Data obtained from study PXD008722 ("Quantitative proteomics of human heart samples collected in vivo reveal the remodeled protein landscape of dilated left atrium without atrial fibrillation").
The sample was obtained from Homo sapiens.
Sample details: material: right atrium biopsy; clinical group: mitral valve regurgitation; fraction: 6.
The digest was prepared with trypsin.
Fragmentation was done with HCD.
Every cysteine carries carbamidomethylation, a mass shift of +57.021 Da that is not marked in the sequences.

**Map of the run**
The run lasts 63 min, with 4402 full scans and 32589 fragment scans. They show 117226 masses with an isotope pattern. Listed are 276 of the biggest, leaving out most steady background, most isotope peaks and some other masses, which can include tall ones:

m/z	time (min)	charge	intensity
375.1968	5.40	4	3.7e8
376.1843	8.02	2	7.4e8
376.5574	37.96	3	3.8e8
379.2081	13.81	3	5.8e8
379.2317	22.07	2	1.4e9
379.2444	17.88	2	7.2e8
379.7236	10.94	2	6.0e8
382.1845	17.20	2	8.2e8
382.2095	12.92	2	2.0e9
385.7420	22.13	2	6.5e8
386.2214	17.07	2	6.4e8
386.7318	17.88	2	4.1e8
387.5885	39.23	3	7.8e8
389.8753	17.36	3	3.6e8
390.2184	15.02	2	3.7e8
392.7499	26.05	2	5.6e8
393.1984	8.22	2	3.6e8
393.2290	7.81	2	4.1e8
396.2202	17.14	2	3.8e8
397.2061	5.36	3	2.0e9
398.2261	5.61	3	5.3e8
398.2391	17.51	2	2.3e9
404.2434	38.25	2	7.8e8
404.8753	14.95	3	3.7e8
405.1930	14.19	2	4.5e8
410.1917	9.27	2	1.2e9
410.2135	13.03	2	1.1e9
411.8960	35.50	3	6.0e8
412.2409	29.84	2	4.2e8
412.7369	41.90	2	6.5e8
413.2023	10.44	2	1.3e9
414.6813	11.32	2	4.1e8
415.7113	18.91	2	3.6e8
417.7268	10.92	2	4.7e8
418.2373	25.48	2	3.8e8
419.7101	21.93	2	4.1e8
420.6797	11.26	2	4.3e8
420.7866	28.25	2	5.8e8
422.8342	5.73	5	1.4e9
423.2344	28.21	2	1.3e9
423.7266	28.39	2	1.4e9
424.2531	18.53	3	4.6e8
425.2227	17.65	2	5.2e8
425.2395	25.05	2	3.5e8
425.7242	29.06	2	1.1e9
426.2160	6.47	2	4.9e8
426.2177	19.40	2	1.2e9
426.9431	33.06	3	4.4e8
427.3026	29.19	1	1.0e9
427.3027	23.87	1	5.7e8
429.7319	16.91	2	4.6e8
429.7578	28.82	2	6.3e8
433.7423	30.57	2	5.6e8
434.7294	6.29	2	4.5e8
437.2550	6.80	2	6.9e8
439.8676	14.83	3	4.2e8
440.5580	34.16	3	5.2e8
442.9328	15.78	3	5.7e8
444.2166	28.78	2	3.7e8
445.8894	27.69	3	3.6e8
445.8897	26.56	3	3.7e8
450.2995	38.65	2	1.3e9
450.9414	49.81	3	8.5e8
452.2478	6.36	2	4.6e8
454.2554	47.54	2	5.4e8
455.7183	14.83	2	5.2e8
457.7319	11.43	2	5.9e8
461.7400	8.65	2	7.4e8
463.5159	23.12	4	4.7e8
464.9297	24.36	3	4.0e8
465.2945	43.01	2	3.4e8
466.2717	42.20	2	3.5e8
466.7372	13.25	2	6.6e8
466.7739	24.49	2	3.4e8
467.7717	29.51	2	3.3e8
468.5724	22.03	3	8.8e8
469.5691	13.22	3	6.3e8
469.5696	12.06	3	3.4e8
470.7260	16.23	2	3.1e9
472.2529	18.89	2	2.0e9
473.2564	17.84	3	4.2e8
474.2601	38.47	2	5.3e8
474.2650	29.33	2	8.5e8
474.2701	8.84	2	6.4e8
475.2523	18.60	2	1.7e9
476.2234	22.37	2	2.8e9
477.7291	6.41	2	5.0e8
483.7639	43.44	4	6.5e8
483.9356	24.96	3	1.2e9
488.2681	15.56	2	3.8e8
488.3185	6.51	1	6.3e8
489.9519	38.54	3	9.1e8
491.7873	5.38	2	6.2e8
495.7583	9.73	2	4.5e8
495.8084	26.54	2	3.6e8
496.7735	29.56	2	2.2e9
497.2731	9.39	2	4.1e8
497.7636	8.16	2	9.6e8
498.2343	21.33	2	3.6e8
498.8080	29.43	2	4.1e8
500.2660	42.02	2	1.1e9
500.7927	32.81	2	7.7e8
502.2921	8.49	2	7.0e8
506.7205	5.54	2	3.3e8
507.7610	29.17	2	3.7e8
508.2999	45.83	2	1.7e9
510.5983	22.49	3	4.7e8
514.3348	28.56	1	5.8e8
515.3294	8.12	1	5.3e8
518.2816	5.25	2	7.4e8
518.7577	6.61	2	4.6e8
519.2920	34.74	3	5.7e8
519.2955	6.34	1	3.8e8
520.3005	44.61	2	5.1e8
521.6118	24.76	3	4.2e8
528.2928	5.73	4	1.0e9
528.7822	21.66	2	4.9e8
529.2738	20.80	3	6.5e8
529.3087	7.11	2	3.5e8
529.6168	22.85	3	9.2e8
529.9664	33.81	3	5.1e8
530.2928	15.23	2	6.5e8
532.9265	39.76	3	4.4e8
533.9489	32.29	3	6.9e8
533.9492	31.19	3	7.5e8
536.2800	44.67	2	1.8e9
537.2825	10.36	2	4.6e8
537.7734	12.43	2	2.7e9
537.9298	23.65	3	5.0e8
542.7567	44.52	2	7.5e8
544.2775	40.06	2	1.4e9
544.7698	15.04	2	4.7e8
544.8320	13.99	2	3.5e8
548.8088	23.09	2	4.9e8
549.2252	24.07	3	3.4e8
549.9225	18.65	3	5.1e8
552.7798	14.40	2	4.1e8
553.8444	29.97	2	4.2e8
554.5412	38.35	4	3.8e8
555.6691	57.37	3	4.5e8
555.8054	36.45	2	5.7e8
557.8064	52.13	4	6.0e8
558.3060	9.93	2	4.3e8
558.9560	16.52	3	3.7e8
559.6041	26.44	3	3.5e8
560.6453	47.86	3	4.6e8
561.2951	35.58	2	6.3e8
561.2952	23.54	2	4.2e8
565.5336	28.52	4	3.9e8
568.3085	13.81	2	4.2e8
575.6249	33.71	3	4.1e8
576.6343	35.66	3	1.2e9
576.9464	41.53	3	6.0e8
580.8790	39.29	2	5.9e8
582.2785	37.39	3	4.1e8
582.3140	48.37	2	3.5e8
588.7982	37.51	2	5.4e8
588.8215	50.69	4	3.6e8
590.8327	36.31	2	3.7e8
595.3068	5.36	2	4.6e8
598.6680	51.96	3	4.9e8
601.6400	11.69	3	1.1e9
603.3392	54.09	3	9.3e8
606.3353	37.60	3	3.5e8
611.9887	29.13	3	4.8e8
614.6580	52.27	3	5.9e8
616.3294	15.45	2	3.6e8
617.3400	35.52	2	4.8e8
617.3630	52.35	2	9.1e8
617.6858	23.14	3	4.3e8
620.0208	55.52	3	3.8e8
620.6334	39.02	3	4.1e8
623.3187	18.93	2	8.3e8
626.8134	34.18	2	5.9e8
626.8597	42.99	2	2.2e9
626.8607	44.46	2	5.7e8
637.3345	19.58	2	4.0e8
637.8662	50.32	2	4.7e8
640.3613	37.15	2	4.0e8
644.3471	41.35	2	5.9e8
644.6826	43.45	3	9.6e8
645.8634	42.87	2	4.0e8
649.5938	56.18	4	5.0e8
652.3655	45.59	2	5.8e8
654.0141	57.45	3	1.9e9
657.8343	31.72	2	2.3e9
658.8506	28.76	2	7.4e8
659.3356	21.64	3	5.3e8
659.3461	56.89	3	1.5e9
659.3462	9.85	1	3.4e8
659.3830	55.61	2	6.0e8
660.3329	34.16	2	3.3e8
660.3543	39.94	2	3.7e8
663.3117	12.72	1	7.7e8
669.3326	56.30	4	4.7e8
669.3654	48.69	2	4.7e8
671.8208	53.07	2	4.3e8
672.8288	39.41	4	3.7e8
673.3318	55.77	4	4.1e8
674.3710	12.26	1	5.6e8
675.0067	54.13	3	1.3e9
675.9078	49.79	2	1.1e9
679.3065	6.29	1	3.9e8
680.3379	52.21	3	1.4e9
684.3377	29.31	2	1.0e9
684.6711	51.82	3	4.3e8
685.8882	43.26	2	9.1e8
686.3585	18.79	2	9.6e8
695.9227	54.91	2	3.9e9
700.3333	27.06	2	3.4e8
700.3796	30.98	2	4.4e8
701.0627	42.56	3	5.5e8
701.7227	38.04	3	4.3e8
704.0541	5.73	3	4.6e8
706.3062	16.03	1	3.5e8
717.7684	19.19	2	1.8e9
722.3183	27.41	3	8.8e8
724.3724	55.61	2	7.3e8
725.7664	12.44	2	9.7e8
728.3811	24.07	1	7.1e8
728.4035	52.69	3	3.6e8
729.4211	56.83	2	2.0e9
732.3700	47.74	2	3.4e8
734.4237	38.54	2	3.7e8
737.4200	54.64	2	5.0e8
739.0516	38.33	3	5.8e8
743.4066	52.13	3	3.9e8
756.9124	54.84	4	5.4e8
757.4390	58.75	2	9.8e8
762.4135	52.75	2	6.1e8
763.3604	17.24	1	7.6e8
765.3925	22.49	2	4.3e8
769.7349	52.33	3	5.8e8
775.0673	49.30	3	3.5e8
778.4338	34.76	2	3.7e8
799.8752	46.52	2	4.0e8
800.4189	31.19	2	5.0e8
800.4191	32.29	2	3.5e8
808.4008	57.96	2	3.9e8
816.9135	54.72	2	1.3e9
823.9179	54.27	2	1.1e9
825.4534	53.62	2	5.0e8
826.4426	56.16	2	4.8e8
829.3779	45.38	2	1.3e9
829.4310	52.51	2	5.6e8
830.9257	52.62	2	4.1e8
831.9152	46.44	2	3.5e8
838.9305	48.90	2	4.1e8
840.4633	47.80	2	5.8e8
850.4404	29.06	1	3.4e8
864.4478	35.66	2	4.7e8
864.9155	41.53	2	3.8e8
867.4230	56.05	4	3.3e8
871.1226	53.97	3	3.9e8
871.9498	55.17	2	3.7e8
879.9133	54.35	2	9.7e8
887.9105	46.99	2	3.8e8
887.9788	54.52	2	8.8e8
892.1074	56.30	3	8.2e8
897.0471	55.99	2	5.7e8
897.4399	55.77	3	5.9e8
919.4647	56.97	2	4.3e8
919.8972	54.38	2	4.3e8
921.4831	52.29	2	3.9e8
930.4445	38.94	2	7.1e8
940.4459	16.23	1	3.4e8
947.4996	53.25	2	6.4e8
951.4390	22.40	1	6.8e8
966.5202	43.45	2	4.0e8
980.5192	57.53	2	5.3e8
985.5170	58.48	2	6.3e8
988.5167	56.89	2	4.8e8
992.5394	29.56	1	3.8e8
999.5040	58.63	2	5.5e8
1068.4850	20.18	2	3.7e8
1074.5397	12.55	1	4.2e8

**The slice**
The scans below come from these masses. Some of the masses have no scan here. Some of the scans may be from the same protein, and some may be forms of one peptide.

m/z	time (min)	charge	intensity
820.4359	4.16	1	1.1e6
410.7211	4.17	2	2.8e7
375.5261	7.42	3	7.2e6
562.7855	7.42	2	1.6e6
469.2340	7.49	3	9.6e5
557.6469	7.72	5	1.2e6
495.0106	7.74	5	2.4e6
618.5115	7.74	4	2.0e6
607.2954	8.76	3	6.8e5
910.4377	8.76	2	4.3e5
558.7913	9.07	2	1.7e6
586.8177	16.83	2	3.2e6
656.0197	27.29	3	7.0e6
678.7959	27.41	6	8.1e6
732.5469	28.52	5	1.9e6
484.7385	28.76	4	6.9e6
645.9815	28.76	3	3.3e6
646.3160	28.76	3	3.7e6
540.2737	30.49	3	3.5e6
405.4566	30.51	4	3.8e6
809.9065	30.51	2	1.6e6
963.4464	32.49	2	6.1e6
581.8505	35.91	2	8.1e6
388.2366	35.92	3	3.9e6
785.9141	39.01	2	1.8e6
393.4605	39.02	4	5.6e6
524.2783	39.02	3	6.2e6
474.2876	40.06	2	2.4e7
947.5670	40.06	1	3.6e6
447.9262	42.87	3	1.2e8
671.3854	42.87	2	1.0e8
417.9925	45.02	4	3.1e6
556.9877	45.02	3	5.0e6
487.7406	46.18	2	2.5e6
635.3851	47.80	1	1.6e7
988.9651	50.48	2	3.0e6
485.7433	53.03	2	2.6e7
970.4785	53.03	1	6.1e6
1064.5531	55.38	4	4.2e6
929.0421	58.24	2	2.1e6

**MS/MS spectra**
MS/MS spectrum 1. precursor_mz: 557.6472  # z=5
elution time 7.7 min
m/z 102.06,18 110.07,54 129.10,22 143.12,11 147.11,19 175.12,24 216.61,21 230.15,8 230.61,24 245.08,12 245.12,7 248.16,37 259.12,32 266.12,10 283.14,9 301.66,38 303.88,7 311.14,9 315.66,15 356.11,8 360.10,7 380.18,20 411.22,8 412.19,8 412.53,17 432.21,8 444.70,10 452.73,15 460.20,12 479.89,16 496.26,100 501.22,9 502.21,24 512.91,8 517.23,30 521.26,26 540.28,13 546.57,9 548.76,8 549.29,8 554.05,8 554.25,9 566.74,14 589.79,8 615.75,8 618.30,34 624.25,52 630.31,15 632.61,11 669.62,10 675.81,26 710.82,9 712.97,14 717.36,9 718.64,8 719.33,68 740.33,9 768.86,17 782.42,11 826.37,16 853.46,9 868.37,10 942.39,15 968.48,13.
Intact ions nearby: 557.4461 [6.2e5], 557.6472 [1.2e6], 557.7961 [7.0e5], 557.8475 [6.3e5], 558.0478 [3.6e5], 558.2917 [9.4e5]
Marked peaks: no assignments
Proposed peptides: no peptide assigned

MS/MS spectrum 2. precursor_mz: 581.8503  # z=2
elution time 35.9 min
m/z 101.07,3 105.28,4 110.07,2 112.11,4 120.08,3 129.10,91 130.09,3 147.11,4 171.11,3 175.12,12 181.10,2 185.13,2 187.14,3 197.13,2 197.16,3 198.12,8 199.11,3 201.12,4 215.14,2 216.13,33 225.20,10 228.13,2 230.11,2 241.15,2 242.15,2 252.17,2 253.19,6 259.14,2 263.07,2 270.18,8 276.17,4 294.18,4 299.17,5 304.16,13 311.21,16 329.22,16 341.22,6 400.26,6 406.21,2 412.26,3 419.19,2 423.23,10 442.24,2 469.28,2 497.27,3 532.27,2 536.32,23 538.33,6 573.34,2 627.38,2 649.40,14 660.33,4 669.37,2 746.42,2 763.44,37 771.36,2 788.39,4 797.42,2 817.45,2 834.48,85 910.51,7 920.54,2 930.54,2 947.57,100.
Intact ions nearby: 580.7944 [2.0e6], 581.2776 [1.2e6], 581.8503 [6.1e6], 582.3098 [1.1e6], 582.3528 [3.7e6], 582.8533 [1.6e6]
Marked peaks:
y1 +R: 175.12
y2 +T: 276.17
y3 +F: 423.23
y4 +L: 536.32
y5 +I: 649.40
y6 +N: 763.44
y7 +A: 834.48
y8 +L: 947.57
y9^2 +K: 538.33
b2 +SK: 216.13
b3 +L: 329.22
b4 +A: 400.26
b6 +NI: 627.38
y2-NH3: 259.14
y3-NH3: 406.21
y6-NH3: 746.42
y7-NH3: 817.45
y8-NH3: 930.54
b2-H2O: 198.12
b2-NH3: 199.11
b3-H2O: 311.21
b5-NH3: 497.27
p-NH3^2: 573.34
LA internal: 185.13
NI internal: 228.13
LAN internal: 299.17
NIL internal: 341.22
LANI internal: 412.26
immonium F: 120.08
Proposed peptides: {"SKLANILFTR": "very strong"}
Protein: Retinol dehydrogenase 14 (RDH14, Q9HBH5)

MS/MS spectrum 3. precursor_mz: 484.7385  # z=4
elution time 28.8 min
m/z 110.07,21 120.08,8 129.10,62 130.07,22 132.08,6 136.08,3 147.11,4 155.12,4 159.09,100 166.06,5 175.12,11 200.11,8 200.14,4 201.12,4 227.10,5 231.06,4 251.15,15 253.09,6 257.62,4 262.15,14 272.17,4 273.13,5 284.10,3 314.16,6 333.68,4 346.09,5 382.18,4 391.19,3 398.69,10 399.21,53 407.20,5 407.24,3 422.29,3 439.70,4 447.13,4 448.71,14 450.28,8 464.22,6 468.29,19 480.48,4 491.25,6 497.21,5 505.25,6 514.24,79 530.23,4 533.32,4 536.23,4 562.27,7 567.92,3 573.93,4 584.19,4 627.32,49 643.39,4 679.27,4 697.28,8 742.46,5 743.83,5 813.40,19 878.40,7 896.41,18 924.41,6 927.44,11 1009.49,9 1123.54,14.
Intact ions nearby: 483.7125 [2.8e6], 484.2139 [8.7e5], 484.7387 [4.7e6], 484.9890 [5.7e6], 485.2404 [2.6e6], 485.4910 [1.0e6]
Marked peaks:
y1 +R: 175.12
y2 +S: 262.15
y3 +H: 399.21
y3^2: 200.11
y4 +D: 514.24
y4^2: 257.62
y5 +L: 627.32
y5^2: 314.16
y6 +W: 813.40
y6^2: 407.20
y7 +N: 927.44
y7^2: 464.22
y12^2: 743.83
b2 +AK: 200.14
b4 +LH: 450.28
b6^2 +TD: 333.68
b7^2 +D: 391.19
b8 +D: 896.41
b8^2: 448.71
b9 +L: 1009.49
b9^2: 505.25
b10 +N: 1123.54
b10^2: 562.27
y3-NH3: 382.18
y4-NH3: 497.21
y6-NH3^2: 398.69
b8-H2O: 878.40
b8-H2O^2: 439.70
a4: 422.29
p-NH3^4: 480.48
DD internal: 231.06
LH internal: 251.15
DH internal: 253.09
DDD internal: 346.09
TDDD internal: 447.13
immonium H: 110.07
immonium W: 159.09
Proposed peptides: {"AKLHTDDDLNWLDHSR": "very strong"}
Protein: Talin-2 (TLN2, Q9Y4G6)

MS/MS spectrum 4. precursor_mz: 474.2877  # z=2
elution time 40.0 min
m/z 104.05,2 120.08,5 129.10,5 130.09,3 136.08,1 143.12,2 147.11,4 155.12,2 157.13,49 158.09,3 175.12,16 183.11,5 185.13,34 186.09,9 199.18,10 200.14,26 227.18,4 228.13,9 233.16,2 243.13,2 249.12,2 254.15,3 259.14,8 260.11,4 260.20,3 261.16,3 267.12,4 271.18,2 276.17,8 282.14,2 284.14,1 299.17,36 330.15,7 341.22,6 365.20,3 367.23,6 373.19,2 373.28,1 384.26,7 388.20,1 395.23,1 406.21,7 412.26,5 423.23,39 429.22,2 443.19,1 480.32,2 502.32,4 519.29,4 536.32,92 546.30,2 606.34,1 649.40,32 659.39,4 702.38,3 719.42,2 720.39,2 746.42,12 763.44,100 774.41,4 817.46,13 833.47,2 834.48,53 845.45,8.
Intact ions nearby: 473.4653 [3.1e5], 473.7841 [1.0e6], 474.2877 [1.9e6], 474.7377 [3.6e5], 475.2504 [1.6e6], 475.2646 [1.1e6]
Compared with scan 2, the neutral mass is about 215.13 Da lighter. Recurring here: that scan's y1, y2, y3, y4, y5, y6 and y7. Shifted by that mass: scan 2's b4 to 185.13 (b2 here), b6 to 412.26 (b4 here).
Marked peaks:
y1 +R: 175.12
y2 +T: 276.17
y3 +F: 423.23
y4 +L: 536.32
y5 +I: 649.40
y6 +N: 763.44
y7 +A: 834.48
b2 +LA: 185.13
b3 +N: 299.17
b4 +I: 412.26
y1-NH3: 158.09
y2-NH3: 259.14
y3-NH3: 406.21
y4-NH3: 519.29
y6-NH3: 746.42
y7-NH3: 817.46
b3-NH3: 282.14
b4-NH3: 395.23
a2: 157.13
a3: 271.18
a4: 384.26
AN internal: 186.09
IL-CO internal: 199.18
NI-CO internal: 200.14
IL internal: 227.18
NI internal: 228.13
LF-CO internal: 233.16
FT internal: 249.12
LF internal: 261.16
NIL internal: 341.22
immonium F: 120.08
Proposed peptides: {"LANILFTR": "very strong"}
Protein: Retinol dehydrogenase 14 (RDH14, Q9HBH5)

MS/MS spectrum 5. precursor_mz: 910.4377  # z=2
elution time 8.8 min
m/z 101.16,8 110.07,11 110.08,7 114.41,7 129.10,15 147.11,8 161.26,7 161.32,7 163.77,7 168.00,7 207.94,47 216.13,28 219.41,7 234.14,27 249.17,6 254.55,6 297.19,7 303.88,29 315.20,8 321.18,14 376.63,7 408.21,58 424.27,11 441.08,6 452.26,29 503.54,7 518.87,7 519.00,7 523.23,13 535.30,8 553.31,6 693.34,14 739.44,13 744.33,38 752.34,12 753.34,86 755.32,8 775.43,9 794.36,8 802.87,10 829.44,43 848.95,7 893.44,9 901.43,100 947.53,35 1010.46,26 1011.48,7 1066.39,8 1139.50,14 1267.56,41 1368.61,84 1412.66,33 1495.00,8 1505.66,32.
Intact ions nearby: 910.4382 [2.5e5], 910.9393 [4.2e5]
Marked peaks:
y1 +K: 147.11
y2 +S: 234.14
y3 +S: 321.18
y4 +S: 408.21
y5 +D: 523.23
y7 +GL: 693.34
y10 +TSE: 1010.46
y11 +E: 1139.50
y12 +Q: 1267.56
y13 +T: 1368.61
y14 +H: 1505.66
y14^2: 753.34
y15^2 +V: 802.87
b2 +SK: 216.13
b3 +V: 315.20
b4 +H: 452.26
b5 +T: 553.31
b13: 1412.66
y1-H2O: 129.10
y14-H2O^2: 744.33
y15-NH3^2: 794.36
b3-H2O: 297.19
b5-H2O: 535.30
b8-H2O: 893.44
a4: 424.27
p-H2O^2: 901.43
immonium H: 110.07
Proposed peptides: {"SKVHTQETSEGLDSSSK": "very strong"}
Protein: Glutathione S-transferase C-terminal domain-containing protein (GSTCD, Q8NEC7)

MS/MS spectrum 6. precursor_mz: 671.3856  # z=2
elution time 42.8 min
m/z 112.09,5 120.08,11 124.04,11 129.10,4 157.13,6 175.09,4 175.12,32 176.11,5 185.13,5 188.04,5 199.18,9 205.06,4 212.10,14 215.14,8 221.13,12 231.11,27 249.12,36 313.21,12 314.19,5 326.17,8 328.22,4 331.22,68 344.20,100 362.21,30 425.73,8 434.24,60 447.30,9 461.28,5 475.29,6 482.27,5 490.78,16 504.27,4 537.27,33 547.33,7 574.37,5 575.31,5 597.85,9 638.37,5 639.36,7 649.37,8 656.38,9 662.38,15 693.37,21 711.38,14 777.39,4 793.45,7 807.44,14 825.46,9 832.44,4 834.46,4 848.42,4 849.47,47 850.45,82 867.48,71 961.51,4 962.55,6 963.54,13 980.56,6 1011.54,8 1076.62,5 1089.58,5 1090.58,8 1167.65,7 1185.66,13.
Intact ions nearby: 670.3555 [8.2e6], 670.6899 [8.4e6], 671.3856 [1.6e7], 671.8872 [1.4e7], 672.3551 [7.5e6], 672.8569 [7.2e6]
Marked peaks:
y1 +R: 175.12
y2 +R: 331.22
y5 +PLD: 656.38
y7 +PN: 867.48
y7^2: 434.24
y8 +I: 980.56
y8^2: 490.78
y9^2 +I: 547.33
y10^2 +T: 597.85
b2 +FT: 249.12
b3 +I: 362.21
b4 +I: 475.29
b9: 1011.54
b10 +R: 1167.65
y2-H2O: 313.21
y2-NH3: 314.19
y5-H2O: 638.37
y5-NH3: 639.36
y7-H2O: 849.47
y7-NH3: 850.45
y7-NH3^2: 425.73
y8-H2O: 962.55
y8-NH3: 963.54
y8-NH3^2: 482.27
y9-NH3: 1076.62
b2-H2O: 231.11
b3-H2O: 344.20
a2: 221.13
a4: 447.30
p-H2O^2: 662.38
PN internal: 212.10
TI internal: 215.14
PLD internal: 326.17
TII internal: 328.22
PNPLD internal: 537.27
PNPLDR internal: 693.37
immonium R-NH3: 112.09
immonium F: 120.08
Proposed peptides: {"FTIIPNPLDRR": "very strong"}
Protein: Sarcoplasmic reticulum histidine-rich calcium-binding protein (HRC, P23327)

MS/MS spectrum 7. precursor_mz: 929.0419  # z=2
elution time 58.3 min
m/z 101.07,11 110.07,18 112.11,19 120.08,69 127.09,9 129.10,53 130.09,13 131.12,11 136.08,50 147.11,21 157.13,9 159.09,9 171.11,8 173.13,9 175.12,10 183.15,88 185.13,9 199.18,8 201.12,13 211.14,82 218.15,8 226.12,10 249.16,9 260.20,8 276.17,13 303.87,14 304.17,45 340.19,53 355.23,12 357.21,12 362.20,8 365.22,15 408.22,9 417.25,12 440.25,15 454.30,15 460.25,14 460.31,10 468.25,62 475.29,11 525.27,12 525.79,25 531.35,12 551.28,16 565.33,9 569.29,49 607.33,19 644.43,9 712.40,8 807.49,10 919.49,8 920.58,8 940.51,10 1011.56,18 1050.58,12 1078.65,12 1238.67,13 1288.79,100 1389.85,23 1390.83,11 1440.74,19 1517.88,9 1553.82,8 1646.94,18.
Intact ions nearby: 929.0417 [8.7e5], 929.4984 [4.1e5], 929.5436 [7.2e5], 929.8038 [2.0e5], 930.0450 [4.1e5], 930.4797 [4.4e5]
Marked peaks: no assignments
Proposed peptides: unidentified

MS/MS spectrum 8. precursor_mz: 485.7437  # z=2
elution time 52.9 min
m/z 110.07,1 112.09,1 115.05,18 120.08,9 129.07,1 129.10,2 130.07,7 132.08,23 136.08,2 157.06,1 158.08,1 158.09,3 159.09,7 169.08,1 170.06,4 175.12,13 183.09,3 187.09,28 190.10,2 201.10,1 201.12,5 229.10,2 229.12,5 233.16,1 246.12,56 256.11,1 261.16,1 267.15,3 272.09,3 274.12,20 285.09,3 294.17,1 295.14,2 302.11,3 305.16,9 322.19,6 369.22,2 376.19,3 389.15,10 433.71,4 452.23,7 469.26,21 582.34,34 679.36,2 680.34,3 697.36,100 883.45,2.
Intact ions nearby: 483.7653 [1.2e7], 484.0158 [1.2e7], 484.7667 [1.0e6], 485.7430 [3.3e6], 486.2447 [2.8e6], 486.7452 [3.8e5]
Marked peaks:
y1 +R: 175.12
y2 +F: 322.19
y3 +F: 469.26
y4 +I: 582.34
y5 +D: 697.36
y6 +W: 883.45
b2 +SW: 274.12
b3 +D: 389.15
y1-NH3: 158.09
y2-NH3: 305.16
y3-NH3: 452.23
y5-H2O: 679.36
y5-NH3: 680.34
y6-NH3^2: 433.71
b2-H2O: 256.11
a2: 246.12
DI-CO internal: 201.12
DI internal: 229.12
IF-CO internal: 233.16
IF internal: 261.16
FF-CO internal: 267.15
FF internal: 295.14
WD internal: 302.11
DIF internal: 376.19
immonium R-NH3: 112.09
immonium F: 120.08
immonium W: 159.09
Proposed peptides: {"SWDIFFR": "very strong"}
Protein: 2-oxoglutarate dehydrogenase complex component E1 (OGDH, Q02218)

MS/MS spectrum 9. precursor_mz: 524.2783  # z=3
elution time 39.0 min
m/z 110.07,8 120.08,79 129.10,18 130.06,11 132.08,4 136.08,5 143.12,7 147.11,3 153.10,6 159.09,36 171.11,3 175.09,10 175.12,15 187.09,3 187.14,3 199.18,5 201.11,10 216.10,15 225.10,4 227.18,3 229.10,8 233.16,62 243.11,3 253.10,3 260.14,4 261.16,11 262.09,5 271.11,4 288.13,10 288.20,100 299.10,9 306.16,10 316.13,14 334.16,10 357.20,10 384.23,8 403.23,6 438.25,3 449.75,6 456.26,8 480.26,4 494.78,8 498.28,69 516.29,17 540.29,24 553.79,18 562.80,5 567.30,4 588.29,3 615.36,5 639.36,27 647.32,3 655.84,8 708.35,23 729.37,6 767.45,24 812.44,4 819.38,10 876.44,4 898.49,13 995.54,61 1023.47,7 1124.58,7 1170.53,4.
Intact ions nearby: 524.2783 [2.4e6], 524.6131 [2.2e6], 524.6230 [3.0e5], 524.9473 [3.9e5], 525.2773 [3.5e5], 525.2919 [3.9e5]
Marked peaks:
y1 +R: 175.12
y2 +I: 288.20
y3 +D: 403.23
y4 +H: 540.29
y5 +V: 639.36
y6 +K: 767.45
y6^2: 384.23
y7 +M: 898.49
y7^2: 449.75
y8 +P: 995.54
y8^2: 498.28
y9 +E: 1124.58
y9^2: 562.80
y10^2 +W: 655.84
y11^2 +F: 729.37
b2 +LF: 261.16
y9-H2O^2: 553.79
y10-NH3^2: 647.32
a2: 233.16
PM-CO internal: 201.11
PM internal: 229.10
MK internal: 260.14
WE-CO internal: 288.13
FW-CO internal: 306.16
WE internal: 316.13
FW internal: 334.16
PMK internal: 357.20
PMKV internal: 456.26
KVHD internal: 480.26
PMKVHD internal: 708.35
immonium H: 110.07
immonium F: 120.08
immonium W: 159.09
Proposed peptides: {"LFWEPMKVHDIR": "very strong"}
Protein: Glutathione peroxidase 3 (GPX3, P22352) (or a close relative)

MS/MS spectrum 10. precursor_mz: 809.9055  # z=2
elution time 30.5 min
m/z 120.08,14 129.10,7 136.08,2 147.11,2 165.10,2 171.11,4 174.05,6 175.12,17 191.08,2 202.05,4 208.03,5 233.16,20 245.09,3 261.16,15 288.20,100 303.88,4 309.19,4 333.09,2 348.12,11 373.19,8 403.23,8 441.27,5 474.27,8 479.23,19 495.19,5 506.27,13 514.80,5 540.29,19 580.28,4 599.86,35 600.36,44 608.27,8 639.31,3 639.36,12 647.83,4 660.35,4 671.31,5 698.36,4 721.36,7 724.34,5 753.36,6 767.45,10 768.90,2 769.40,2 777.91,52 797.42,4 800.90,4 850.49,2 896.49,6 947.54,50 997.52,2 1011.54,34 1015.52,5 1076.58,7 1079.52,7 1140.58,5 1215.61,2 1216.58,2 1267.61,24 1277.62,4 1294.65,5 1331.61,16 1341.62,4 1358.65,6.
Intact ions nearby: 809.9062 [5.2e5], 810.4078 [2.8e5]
Relative to scan 9, the neutral mass is about 47.98 Da heavier. The peaks in common include that scan's b2, y1, y2, y3, y4 and y6. Moved by the same mass, divided by the ion's charge: scan 9's y11^2 to 753.36.
Marked peaks:
y1 +R: 175.12
y2 +I: 288.20
y3 +D: 403.23
y4 +H: 540.29
y6 +KV: 767.45
y8 +PM(+15.99): 1011.54
y8^2: 506.27
y9 +E: 1140.58
y10 +W(+31.99): 1358.65
y11^2 +F: 753.36
b2 +LF: 261.16
b3 +W(+31.99): 479.23
b4 +E: 608.27
b8: 1079.52
b9 +H: 1216.58
b10 +D: 1331.61
y7-CH4SO: 850.49
y8-CH4SO: 947.54
y8-CH4SO^2: 474.27
y9-CH4SO: 1076.58
y10-CH4SO: 1294.65
y10-NH3: 1341.62
y10-NH3^2: 671.31
y11-CH4SO^2: 721.36
b8-CH4SO: 1015.52
b10-CH4SO: 1267.61
a2: 233.16
a4: 580.28
p-CH4SO^2: 777.91
p-H2O^2: 800.90
PM(+15.99) internal: 245.09
W(+31.99)E internal: 348.12
PM(+15.99)K internal: 373.19
FW(+31.99)E internal: 495.19
PM(+15.99)KVHD internal: 724.34
immonium F: 120.08
Proposed peptides: {"LFW(+31.99)EPM(+15.99)KVHDIR": "strong"}
Protein: Glutathione peroxidase 3 (GPX3, P22352) (or a close relative)

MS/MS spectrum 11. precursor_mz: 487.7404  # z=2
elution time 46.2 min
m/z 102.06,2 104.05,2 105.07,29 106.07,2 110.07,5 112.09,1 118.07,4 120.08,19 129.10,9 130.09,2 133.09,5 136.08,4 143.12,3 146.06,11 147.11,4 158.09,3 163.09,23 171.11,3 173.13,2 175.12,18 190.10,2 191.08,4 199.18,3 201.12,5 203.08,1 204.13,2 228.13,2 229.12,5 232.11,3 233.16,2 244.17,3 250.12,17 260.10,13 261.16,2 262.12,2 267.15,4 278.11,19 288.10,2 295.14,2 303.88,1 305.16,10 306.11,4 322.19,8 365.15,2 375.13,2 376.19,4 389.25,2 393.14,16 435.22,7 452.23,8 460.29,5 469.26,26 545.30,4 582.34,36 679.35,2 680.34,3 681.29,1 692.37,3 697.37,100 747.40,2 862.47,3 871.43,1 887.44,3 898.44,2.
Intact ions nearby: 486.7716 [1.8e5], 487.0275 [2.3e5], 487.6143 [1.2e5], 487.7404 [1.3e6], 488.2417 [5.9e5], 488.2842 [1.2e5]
Relative to scan 8, the neutral mass is about 3.99 Da heavier. Recurring here: that scan's y1, y2, y3, y4 and y5. Moved by the same mass: that scan's b2 to 278.11, b3 to 393.14, y6 to 887.44.
Marked peaks:
y1 +R: 175.12
y2 +F: 322.19
y3 +F: 469.26
y4 +I: 582.34
y5 +D: 697.37
y6 +W(+3.99): 887.44
b2 +SW(+3.99): 278.11
b3 +D: 393.14
y1-NH3: 158.09
y2-NH3: 305.16
y3-NH3: 452.23
y5-H2O: 679.35
y5-NH3: 680.34
y6-H2O^2: 435.22
b2-H2O: 260.10
b3-H2O: 375.13
a2: 250.12
a3: 365.15
DI-CO internal: 201.12
DI internal: 229.12
IF-CO internal: 233.16
IF internal: 261.16
FF-CO internal: 267.15
FF internal: 295.14
W(+3.99)D internal: 306.11
DIF internal: 376.19
immonium R-NH3: 112.09
immonium F: 120.08
Proposed peptides: {"SW(+3.99)DIFFR": "strong"}
Protein: 2-oxoglutarate dehydrogenase complex component E1 (OGDH, Q02218)

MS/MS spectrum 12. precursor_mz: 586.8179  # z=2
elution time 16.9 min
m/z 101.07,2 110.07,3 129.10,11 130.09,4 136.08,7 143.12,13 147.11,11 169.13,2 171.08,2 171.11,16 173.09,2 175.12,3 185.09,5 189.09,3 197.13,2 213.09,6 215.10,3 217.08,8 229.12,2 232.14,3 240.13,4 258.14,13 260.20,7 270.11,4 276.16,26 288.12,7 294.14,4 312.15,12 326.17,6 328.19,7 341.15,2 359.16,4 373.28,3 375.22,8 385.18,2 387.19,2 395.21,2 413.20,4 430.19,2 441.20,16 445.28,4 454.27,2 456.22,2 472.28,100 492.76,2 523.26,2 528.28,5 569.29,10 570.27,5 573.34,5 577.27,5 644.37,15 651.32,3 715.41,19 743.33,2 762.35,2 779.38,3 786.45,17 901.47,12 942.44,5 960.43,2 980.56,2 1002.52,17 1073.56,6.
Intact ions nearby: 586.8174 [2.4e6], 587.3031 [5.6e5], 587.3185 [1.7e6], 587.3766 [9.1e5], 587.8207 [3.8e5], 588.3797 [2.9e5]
Marked peaks:
y1 +K: 147.11
y2 +I: 260.20
y4 +NA: 445.28
y5 +Q: 573.34
y6 +A: 644.37
y7 +A: 715.41
y8 +A: 786.45
y9 +N(+0.98): 901.47
y10 +T: 1002.52
y11 +A: 1073.56
b2 +VA: 171.11
b4 +TN(+0.98): 387.19
y1-H2O: 129.10
y1-NH3: 130.09
y10-H2O^2: 492.76
y11-H2O^2: 528.28
b5-NH3: 441.20
a2: 143.12
ATN(+0.98)-H2O internal: 270.11
ATN(+0.98) internal: 288.12
ATN(+0.98)A internal: 359.16
AAQN internal: 385.18
immonium Q: 101.07
Proposed peptides: {"VATN(+0.98)AAAQNAIK": "very strong"}
Protein: Talin-2 (TLN2, Q9Y4G6)

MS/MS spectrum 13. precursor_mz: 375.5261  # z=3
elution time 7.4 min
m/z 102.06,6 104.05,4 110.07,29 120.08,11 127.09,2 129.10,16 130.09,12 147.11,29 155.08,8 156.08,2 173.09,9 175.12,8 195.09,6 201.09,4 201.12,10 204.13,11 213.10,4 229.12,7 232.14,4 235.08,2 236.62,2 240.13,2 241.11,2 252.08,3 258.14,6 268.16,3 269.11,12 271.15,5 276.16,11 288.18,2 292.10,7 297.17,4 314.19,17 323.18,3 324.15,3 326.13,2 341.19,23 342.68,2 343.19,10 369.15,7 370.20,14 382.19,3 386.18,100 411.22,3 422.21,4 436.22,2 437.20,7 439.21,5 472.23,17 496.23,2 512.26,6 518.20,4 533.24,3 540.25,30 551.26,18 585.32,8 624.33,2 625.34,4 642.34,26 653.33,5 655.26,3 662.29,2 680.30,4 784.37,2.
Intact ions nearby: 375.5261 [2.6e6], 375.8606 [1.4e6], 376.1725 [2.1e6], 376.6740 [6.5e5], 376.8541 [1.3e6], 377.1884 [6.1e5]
Marked peaks:
y1 +K: 147.11
y2 +G: 204.13
y3 +H: 341.19
y4 +M: 472.23
y4^2: 236.62
y5 +L: 585.32
y6 +G: 642.34
y7^2 +P: 370.20
b3 +RGG: 271.15
b4 +D: 386.18
b6 +PG: 540.25
b7 +L: 653.33
b8 +M: 784.37
y1-H2O: 129.10
y1-NH3: 130.09
y3-H2O: 323.18
b4-NH3: 369.15
a6: 512.26
a7: 625.34
PG-CO internal: 127.09
PG internal: 155.08
HG internal: 195.09
MH-CO internal: 241.11
PGL internal: 268.16
MH internal: 269.11
MHG internal: 326.13
LMH internal: 382.19
GLMH internal: 439.21
immonium M: 104.05
immonium H: 110.07
Proposed peptides: {"RGGDPGLMHGK": "very strong"}
Protein: Retinol dehydrogenase 14 (RDH14, Q9HBH5)

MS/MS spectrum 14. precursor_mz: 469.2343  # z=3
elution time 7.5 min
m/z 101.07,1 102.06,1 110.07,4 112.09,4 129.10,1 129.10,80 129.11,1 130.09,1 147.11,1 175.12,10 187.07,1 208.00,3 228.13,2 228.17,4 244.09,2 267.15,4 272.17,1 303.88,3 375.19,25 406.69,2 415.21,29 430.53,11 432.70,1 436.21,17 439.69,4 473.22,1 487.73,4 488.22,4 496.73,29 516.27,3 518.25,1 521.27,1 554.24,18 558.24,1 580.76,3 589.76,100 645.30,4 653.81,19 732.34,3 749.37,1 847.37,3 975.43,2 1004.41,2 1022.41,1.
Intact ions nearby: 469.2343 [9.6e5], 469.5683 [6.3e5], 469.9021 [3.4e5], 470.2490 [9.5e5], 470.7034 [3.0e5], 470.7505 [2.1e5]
Marked peaks:
y1 +R: 175.12
y4^2 +AMR: 267.15
y6 +SE: 749.37
y6^2: 375.19
y7^2 +D: 432.70
y8^2 +Q: 496.73
y9^2 +D: 554.24
y10^2 +A: 589.76
y11^2 +K: 653.81
y11^3: 436.21
b2 +VK: 228.17
y4-NH3: 516.27
y6-NH3: 732.34
y7-NH3: 847.37
y8-NH3: 975.43
y8-H2O^2: 487.73
y8-NH3^2: 488.22
y10-H2O^2: 580.76
AD internal: 187.07
DQ internal: 244.09
immonium Q: 101.07
immonium E: 102.06
immonium R-NH3: 112.09
Proposed peptides: {"VKADQDSEAMRR": "very strong"}
Protein: Talin-2 (TLN2, Q9Y4G6)

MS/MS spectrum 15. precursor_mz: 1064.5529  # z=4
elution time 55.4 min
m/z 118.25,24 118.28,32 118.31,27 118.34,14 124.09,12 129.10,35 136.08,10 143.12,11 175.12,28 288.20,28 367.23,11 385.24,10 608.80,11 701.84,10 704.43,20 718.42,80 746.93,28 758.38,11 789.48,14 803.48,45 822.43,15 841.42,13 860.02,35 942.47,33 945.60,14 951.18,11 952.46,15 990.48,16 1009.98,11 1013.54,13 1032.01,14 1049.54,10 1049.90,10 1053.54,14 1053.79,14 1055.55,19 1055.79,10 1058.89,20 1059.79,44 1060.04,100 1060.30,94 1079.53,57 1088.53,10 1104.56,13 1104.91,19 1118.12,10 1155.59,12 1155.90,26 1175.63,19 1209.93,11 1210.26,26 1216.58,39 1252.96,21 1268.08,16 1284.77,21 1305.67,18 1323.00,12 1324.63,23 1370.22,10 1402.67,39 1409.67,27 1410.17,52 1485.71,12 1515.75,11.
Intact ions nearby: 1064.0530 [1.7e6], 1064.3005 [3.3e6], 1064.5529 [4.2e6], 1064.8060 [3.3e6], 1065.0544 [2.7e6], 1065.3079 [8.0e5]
Marked peaks: no assignments
Proposed peptides: none found

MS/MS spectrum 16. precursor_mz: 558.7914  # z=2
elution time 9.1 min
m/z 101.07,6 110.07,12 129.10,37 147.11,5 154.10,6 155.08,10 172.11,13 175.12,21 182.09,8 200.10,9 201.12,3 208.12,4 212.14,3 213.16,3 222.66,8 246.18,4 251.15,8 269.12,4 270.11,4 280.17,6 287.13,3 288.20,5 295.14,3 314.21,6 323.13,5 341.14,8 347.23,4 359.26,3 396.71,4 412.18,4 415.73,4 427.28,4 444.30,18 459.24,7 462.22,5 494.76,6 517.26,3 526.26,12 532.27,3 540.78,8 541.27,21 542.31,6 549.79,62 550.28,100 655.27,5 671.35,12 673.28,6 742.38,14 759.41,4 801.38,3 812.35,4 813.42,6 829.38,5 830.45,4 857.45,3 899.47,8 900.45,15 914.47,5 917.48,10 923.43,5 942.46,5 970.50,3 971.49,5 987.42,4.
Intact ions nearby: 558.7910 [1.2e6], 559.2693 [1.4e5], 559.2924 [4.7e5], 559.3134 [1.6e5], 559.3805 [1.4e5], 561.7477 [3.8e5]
Marked peaks:
y1 +R: 175.12
y2 +I: 288.20
y3 +R: 444.30
y6 +AED: 759.41
y7 +A: 830.45
y7^2: 415.73
y8 +S: 917.48
y8^2: 459.24
y9^2 +A: 494.76
b2 +QA: 200.10
b3 +S: 287.13
b7: 673.28
b8 +R: 829.38
b9 +I: 942.46
y3-NH3: 427.28
y4-NH3: 542.31
y5-NH3: 671.35
y6-NH3: 742.38
y7-NH3: 813.42
y8-H2O: 899.47
y8-NH3: 900.45
y9-H2O: 970.50
y9-NH3: 971.49
b2-H2O: 182.09
b3-H2O: 269.12
b3-NH3: 270.11
b4-NH3: 341.14
b5-NH3: 412.18
b7-H2O: 655.27
b8-NH3: 812.35
a1: 101.07
a2: 172.11
a8: 801.38
a9: 914.47
p-H2O^2: 549.79
p-NH3^2: 550.28
Proposed peptides: {"QASAAEDRIR": "very strong"}
Protein: Lamin-B2 (LMNB2, Q03252)

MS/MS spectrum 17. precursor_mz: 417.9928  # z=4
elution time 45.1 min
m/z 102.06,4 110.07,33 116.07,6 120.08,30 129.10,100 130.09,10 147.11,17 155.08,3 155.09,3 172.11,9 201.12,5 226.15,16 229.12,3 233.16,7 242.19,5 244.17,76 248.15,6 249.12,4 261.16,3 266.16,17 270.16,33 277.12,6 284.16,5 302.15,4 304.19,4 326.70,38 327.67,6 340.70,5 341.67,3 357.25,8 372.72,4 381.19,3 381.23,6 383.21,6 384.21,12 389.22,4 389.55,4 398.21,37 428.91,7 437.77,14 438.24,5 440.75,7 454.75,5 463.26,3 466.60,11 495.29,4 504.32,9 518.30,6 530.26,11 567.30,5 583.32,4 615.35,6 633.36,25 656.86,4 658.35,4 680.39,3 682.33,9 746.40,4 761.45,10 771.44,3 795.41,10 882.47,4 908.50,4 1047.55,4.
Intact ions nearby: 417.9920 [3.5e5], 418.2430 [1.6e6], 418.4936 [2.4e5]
Marked peaks:
y1 +K: 147.11
y2 +P: 244.17
y3 +L: 357.25
y4 +F: 504.32
y5 +E: 633.36
y6 +K: 761.45
y6^2: 381.23
y7^2 +L: 437.77
y8^2 +D: 495.29
b2 +HK: 266.16
b5 +PGF: 567.30
b5^2: 284.16
b6 +L: 680.39
b6^2: 340.70
b7 +D: 795.41
b7^2: 398.21
b8 +L: 908.50
b8^2: 454.75
b10^2 +KE: 583.32
b10^3: 389.22
b11^2 +F: 656.86
b11^3: 438.24
y1-H2O: 129.10
y1-NH3: 130.09
y2-H2O: 226.15
y5-H2O: 615.35
y6-NH3^2: 372.72
b2-H2O: 248.15
PG internal: 155.08
LD-CO internal: 201.12
LD internal: 229.12
FL-CO internal: 233.16
LK internal: 242.19
EF-CO internal: 249.12
FL internal: 261.16
EF internal: 277.12
PGF internal: 302.15
LKEF internal: 518.30
PGFLD internal: 530.26
immonium E: 102.06
immonium H: 110.07
immonium F: 120.08
b10^3 iso1: 389.55
Proposed peptides: {"HKPGFLDLKEFLPK": "very strong"}
Protein: Talin-2 (TLN2, Q9Y4G6)

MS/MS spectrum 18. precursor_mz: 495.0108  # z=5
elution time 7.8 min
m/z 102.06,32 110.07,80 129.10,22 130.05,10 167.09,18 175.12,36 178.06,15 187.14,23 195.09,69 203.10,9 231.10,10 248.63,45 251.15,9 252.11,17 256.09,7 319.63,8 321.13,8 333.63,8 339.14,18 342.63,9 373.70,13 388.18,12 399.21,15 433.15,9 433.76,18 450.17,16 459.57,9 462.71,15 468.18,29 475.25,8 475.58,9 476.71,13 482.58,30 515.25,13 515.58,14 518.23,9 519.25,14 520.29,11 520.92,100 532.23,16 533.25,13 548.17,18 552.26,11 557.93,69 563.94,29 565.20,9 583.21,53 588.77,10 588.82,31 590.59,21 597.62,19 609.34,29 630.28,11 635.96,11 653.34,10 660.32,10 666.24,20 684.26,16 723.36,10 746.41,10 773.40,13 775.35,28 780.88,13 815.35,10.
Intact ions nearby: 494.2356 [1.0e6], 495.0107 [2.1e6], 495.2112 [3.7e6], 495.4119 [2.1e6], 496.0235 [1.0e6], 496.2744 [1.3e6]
Marked peaks:
y1 +R: 175.12
y3 +SH: 399.21
y4^2 +P: 248.63
y5 +L: 609.34
y6 +H: 746.41
y6^2: 373.70
y8^2 +RH: 520.29
y9^2 +H: 588.82
y10^2 +E: 653.34
y11^3 +A: 459.57
y15^3: 630.28
b2 +GH: 195.09
b3 +G: 252.11
b4 +S: 339.14
b5 +E: 468.18
b6 +D: 583.21
b7 +T: 684.26
b7^2: 342.63
b10^2 +EDS(+79.97): 548.17
y12-H3PO4^2: 723.36
y13-H3PO4^2: 780.88
b4-H2O: 321.13
b5-H2O: 450.17
b6-H2O: 565.20
b7-H2O: 666.24
b7-H2O^2: 333.63
a2: 167.09
TE-CO internal: 203.10
TE internal: 231.10
HL internal: 251.15
immonium E: 102.06
immonium H: 110.07
Proposed peptides: {"GHGSEDTEDS(+79.97)AEHRHHLPSHR": "strong"}
Protein: Sarcoplasmic reticulum histidine-rich calcium-binding protein (HRC, P23327)

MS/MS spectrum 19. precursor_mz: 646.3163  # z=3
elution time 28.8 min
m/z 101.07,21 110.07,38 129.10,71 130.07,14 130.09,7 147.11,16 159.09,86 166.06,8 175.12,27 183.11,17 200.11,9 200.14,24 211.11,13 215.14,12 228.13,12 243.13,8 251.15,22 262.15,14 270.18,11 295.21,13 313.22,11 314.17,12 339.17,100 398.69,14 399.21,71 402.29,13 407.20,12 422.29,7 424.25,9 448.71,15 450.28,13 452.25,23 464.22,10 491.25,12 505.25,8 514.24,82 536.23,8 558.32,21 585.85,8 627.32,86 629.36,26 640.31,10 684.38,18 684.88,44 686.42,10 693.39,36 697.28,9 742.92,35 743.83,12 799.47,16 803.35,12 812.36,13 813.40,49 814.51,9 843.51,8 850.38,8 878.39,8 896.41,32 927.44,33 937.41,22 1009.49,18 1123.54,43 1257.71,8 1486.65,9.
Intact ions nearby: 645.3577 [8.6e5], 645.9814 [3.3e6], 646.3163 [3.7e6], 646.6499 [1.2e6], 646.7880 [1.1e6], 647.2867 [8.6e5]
Marked peaks:
y1 +R: 175.12
y2 +S: 262.15
y3 +H: 399.21
y3^2: 200.11
y4 +D: 514.24
y5 +L: 627.32
y5^2: 314.17
y6 +W: 813.40
y6^2: 407.20
y7 +N: 927.44
y7^2: 464.22
y12: 1486.65
y12^2: 743.83
y13^2 +H: 812.36
b2 +AK: 200.14
b3 +L: 313.22
b4 +H: 450.28
b8: 896.41
b8^2: 448.71
b9 +L: 1009.49
b9^2: 505.25
b10 +N: 1123.54
y6-NH3^2: 398.69
y13-H2O^2: 803.35
b2-NH3: 183.11
b3-H2O: 295.21
b8-H2O: 878.39
a4: 422.29
p-NH3^3: 640.31
LN internal: 228.13
LH internal: 251.15
immonium H: 110.07
immonium W: 159.09
Proposed peptides: {"AKLHTDDDLNWLDHSR via the M+1 peak": "very strong"}
Protein: Talin-2 (TLN2, Q9Y4G6)

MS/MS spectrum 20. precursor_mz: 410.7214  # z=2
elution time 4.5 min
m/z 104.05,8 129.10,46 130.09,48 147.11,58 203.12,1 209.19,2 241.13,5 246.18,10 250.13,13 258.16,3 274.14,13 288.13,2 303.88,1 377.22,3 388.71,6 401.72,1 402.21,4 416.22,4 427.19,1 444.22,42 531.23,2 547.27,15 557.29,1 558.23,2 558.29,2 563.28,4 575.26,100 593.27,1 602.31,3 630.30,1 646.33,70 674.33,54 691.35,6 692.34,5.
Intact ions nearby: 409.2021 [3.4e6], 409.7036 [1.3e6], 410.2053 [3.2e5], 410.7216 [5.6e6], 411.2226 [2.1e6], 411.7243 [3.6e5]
Marked peaks:
y1 +K: 147.11
y2 +V: 246.18
y3 +M: 377.22
y5 +GE: 563.28
b2 +TR: 258.16
b4 +GE: 444.22
b5 +M: 575.26
b5^2: 288.13
b6 +V: 674.33
y1-H2O: 129.10
y1-NH3: 130.09
b2-NH3: 241.13
b4-NH3: 427.19
b5-NH3: 558.23
a4: 416.22
a5: 547.27
a6: 646.33
p-H2O^2: 401.72
p-NH3^2: 402.21
immonium M: 104.05
Proposed peptides: {"TRGEMVK": "strong"}
Protein: 2-oxoglutarate dehydrogenase complex component E1 (OGDH, Q02218)

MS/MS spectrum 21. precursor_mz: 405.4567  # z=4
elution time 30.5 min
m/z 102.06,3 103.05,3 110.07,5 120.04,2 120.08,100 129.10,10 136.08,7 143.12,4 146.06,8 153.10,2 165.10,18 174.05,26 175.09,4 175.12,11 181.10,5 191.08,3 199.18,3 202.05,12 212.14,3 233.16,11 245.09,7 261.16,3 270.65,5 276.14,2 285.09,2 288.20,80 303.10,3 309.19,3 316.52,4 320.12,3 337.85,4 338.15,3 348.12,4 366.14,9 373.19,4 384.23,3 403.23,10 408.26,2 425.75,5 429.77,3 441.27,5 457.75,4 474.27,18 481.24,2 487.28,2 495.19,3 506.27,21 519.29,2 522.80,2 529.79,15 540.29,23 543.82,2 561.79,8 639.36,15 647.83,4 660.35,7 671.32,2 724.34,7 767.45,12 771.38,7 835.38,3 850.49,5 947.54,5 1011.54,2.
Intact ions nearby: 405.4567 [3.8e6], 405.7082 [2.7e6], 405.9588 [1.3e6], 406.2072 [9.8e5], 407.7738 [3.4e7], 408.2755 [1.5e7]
The same neutral mass as scan 10, in a different charge state and at about the same time. Recurring here: scan 10's b2, y1, y2, y3, y4, y6, y8 and y8^2.
Marked peaks:
y1 +R: 175.12
y2 +I: 288.20
y3 +D: 403.23
y4 +H: 540.29
y4^2: 270.65
y5 +V: 639.36
y6 +K: 767.45
y6^2: 384.23
y7^2 +M(+15.99): 457.75
y8 +P: 1011.54
y8^2: 506.27
y8^3: 337.85
b2 +LF: 261.16
y7-CH4SO: 850.49
y7-CH4SO^2: 425.75
y8-CH4SO: 947.54
y8-CH4SO^2: 474.27
y9-H2O^2: 561.79
y10-NH3^2: 671.32
a2: 233.16
PM(+15.99) internal: 245.09
M(+15.99)K internal: 276.14
W(+31.99)E-CO internal: 320.12
FW(+31.99)-CO internal: 338.15
W(+31.99)E internal: 348.12
FW(+31.99) internal: 366.14
PM(+15.99)K internal: 373.19
FW(+31.99)E internal: 495.19
PM(+15.99)KVHD internal: 724.34
immonium E: 102.06
immonium H: 110.07
immonium F: 120.08
Proposed peptides: {"LFW(+31.99)EPM(+15.99)KVHDIR": "strong"}
Protein: Glutathione peroxidase 3 (GPX3, P22352) (or a close relative)

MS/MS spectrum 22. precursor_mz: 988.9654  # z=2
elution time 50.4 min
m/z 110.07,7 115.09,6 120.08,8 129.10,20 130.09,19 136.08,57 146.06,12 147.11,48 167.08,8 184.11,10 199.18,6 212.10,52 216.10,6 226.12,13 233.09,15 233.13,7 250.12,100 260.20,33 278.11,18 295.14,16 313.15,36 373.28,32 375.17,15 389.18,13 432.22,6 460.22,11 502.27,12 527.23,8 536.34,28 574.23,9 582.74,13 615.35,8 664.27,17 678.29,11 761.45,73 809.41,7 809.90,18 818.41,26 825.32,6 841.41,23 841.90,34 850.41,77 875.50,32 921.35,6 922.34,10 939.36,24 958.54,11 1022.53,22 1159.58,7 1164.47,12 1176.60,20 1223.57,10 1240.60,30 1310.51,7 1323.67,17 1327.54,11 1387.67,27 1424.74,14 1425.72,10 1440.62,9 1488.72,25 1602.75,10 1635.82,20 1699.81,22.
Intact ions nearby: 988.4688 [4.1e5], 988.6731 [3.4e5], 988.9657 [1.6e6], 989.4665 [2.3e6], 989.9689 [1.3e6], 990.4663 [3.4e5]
Marked peaks:
y1 +K: 147.11
y2 +I: 260.20
y3 +L: 373.28
y4 +Y: 536.34
y6 +PQ: 761.45
y7 +N: 875.50
y8 +M(+15.99): 1022.53
y9 +W(+31.99): 1240.60
y10 +F: 1387.67
y11 +T: 1488.72
y12 +N: 1602.75
y13 +P: 1699.81
y13^2: 850.41
b2 +NY: 278.11
b3 +P: 375.17
y1-H2O: 129.10
y1-NH3: 130.09
y8-CH4SO: 958.54
y9-CH4SO: 1176.60
y9-NH3: 1223.57
y10-CH4SO: 1323.67
y13-CH4SO: 1635.82
y13-CH4SO^2: 818.41
y13-H2O^2: 841.41
y13-NH3^2: 841.90
a2: 250.12
PN-CO internal: 184.11
PN internal: 212.10
NT internal: 216.10
PQ internal: 226.12
PNT-H2O internal: 295.14
PNT internal: 313.15
PQY internal: 389.18
PNTF internal: 460.22
PQYL internal: 502.27
PQYLI internal: 615.35
PNTFW(+31.99) internal: 678.29
PNTFW(+31.99)M(+15.99) internal: 825.32
immonium F: 120.08
immonium Y: 136.08
Proposed peptides: {"NYPNTFW(+31.99)M(+15.99)NPQYLIK": "strong"}
Protein: Calpain-2 catalytic subunit (CAPN2, P17655)

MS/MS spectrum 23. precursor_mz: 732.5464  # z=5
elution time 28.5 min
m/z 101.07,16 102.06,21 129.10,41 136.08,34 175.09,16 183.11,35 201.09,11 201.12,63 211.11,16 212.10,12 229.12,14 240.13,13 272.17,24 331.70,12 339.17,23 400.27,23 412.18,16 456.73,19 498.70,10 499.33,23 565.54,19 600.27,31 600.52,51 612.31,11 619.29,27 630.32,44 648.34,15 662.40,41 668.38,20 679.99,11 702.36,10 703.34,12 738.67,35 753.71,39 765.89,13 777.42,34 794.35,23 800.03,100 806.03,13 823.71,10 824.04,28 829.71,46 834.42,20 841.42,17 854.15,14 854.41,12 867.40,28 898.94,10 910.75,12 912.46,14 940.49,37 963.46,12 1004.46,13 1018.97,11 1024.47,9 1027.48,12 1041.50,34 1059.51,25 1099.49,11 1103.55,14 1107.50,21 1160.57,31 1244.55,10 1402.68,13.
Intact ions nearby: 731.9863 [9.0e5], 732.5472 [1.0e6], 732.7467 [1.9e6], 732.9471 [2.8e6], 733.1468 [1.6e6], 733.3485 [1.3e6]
Marked peaks:
y2 +PR: 272.17
y3 +K: 400.27
y4 +V: 499.33
y5 +Y: 662.40
y5^2: 331.70
y6 +D: 777.42
y7 +Y: 940.49
y8 +Y: 1103.55
y9 +G: 1160.57
y11 +NQ: 1402.68
y12^2 +K: 765.89
y13^2 +H: 834.42
y14^2 +E: 898.94
y15^2 +E: 963.46
y16^2 +Q: 1027.48
y17^2 +C: 1107.50
y17^3: 738.67
y18^3 +W(+15.99): 806.03
y19^3 +A: 829.71
y24^3: 1004.46
b2 +EV: 229.12
b5 +QKY: 648.34
b9: 1059.51
b14^2: 867.40
y16-NH3^2: 1018.97
b2-H2O: 211.11
b3-H2O: 339.17
b5-H2O: 630.32
b7-H2O: 841.42
b8-H2O: 912.46
b8-H2O^2: 456.73
b9-H2O: 1041.50
a1: 102.06
a2: 201.12
AE internal: 201.09
PN internal: 212.10
PNAE internal: 412.18
immonium Q: 101.07
immonium Y: 136.08
Proposed peptides: {"EVQKYPNAELAW(+15.99)CQEEHKNQGYYDYVKPR": "strong"}
Protein: 2-oxoglutarate dehydrogenase complex component E1 (OGDH, Q02218)

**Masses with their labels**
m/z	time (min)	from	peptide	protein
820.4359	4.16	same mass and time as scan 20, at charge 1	TRGEMVK	OGDH
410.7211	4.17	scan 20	TRGEMVK	OGDH
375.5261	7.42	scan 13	RGGDPGLMHGK	RDH14
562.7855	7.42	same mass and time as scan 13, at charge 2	RGGDPGLMHGK	RDH14
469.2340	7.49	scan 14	VKADQDSEAMRR	TLN2
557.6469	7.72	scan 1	unknown	-
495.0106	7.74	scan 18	GHGSEDTEDS(+79.97)AEHRHHLPSHR	HRC
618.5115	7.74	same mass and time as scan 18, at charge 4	GHGSEDTEDS(+79.97)AEHRHHLPSHR	HRC
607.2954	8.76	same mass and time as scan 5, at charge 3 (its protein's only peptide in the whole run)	SKVHTQETSEGLDSSSK	GSTCD (rests on one peptide)
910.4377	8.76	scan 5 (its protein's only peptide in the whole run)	SKVHTQETSEGLDSSSK	GSTCD (rests on one peptide)
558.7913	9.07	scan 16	QASAAEDRIR	LMNB2
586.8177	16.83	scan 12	VATN(+0.98)AAAQNAIK	TLN2
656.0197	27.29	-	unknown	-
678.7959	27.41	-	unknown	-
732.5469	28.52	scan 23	EVQKYPNAELAW(+15.99)CQEEHKNQGYYDYVKPR	OGDH
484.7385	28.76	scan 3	AKLHTDDDLNWLDHSR	TLN2
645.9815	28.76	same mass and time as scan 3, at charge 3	AKLHTDDDLNWLDHSR	TLN2
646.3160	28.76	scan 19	AKLHTDDDLNWLDHSR via the M+1 peak	TLN2
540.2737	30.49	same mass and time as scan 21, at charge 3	LFW(+31.99)EPM(+15.99)KVHDIR	GPX3 (or a close relative)
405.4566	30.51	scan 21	LFW(+31.99)EPM(+15.99)KVHDIR	GPX3 (or a close relative)
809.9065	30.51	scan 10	LFW(+31.99)EPM(+15.99)KVHDIR	GPX3 (or a close relative)
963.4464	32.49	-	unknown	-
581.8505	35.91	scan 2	SKLANILFTR	RDH14
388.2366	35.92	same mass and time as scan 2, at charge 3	SKLANILFTR	RDH14
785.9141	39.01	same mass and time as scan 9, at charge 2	LFWEPMKVHDIR	GPX3 (or a close relative)
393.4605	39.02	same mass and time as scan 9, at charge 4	LFWEPMKVHDIR	GPX3 (or a close relative)
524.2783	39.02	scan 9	LFWEPMKVHDIR	GPX3 (or a close relative)
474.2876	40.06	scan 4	LANILFTR	RDH14
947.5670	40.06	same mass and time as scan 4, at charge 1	LANILFTR	RDH14
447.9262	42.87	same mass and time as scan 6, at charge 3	FTIIPNPLDRR	HRC
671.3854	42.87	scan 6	FTIIPNPLDRR	HRC
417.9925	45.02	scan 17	HKPGFLDLKEFLPK	TLN2
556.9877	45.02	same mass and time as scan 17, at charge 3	HKPGFLDLKEFLPK	TLN2
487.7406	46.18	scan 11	SW(+3.99)DIFFR	OGDH
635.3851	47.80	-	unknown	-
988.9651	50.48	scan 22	NYPNTFW(+31.99)M(+15.99)NPQYLIK	CAPN2
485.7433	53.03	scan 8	SWDIFFR	OGDH
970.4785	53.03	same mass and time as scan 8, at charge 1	SWDIFFR	OGDH
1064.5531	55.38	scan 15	unknown	-
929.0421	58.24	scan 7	unknown	-

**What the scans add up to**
- Scans 2, 4 and 13: 3 peptides of Retinol dehydrogenase 14 (RDH14, Q9HBH5). These scans cover residues 34-44 and 220-229 of its 336 residues.
- Scans 3, 12, 14, 17 and 19: 4 peptides of Talin-2 (TLN2, Q9Y4G6). These scans cover residues 165-180, 257-270, 902-913 and 2445-2456 of its 2542 residues.
- Scans 6 and 18: 2 peptides of Sarcoplasmic reticulum histidine-rich calcium-binding protein (HRC, P23327). These scans cover residues 136-156 and 584-594 of its 699 residues.
- Scans 8, 11, 20 and 23: 3 peptides of 2-oxoglutarate dehydrogenase complex component E1 (OGDH, Q02218). These scans cover residues 75-81, 641-647 and 944-972 of its 1023 residues.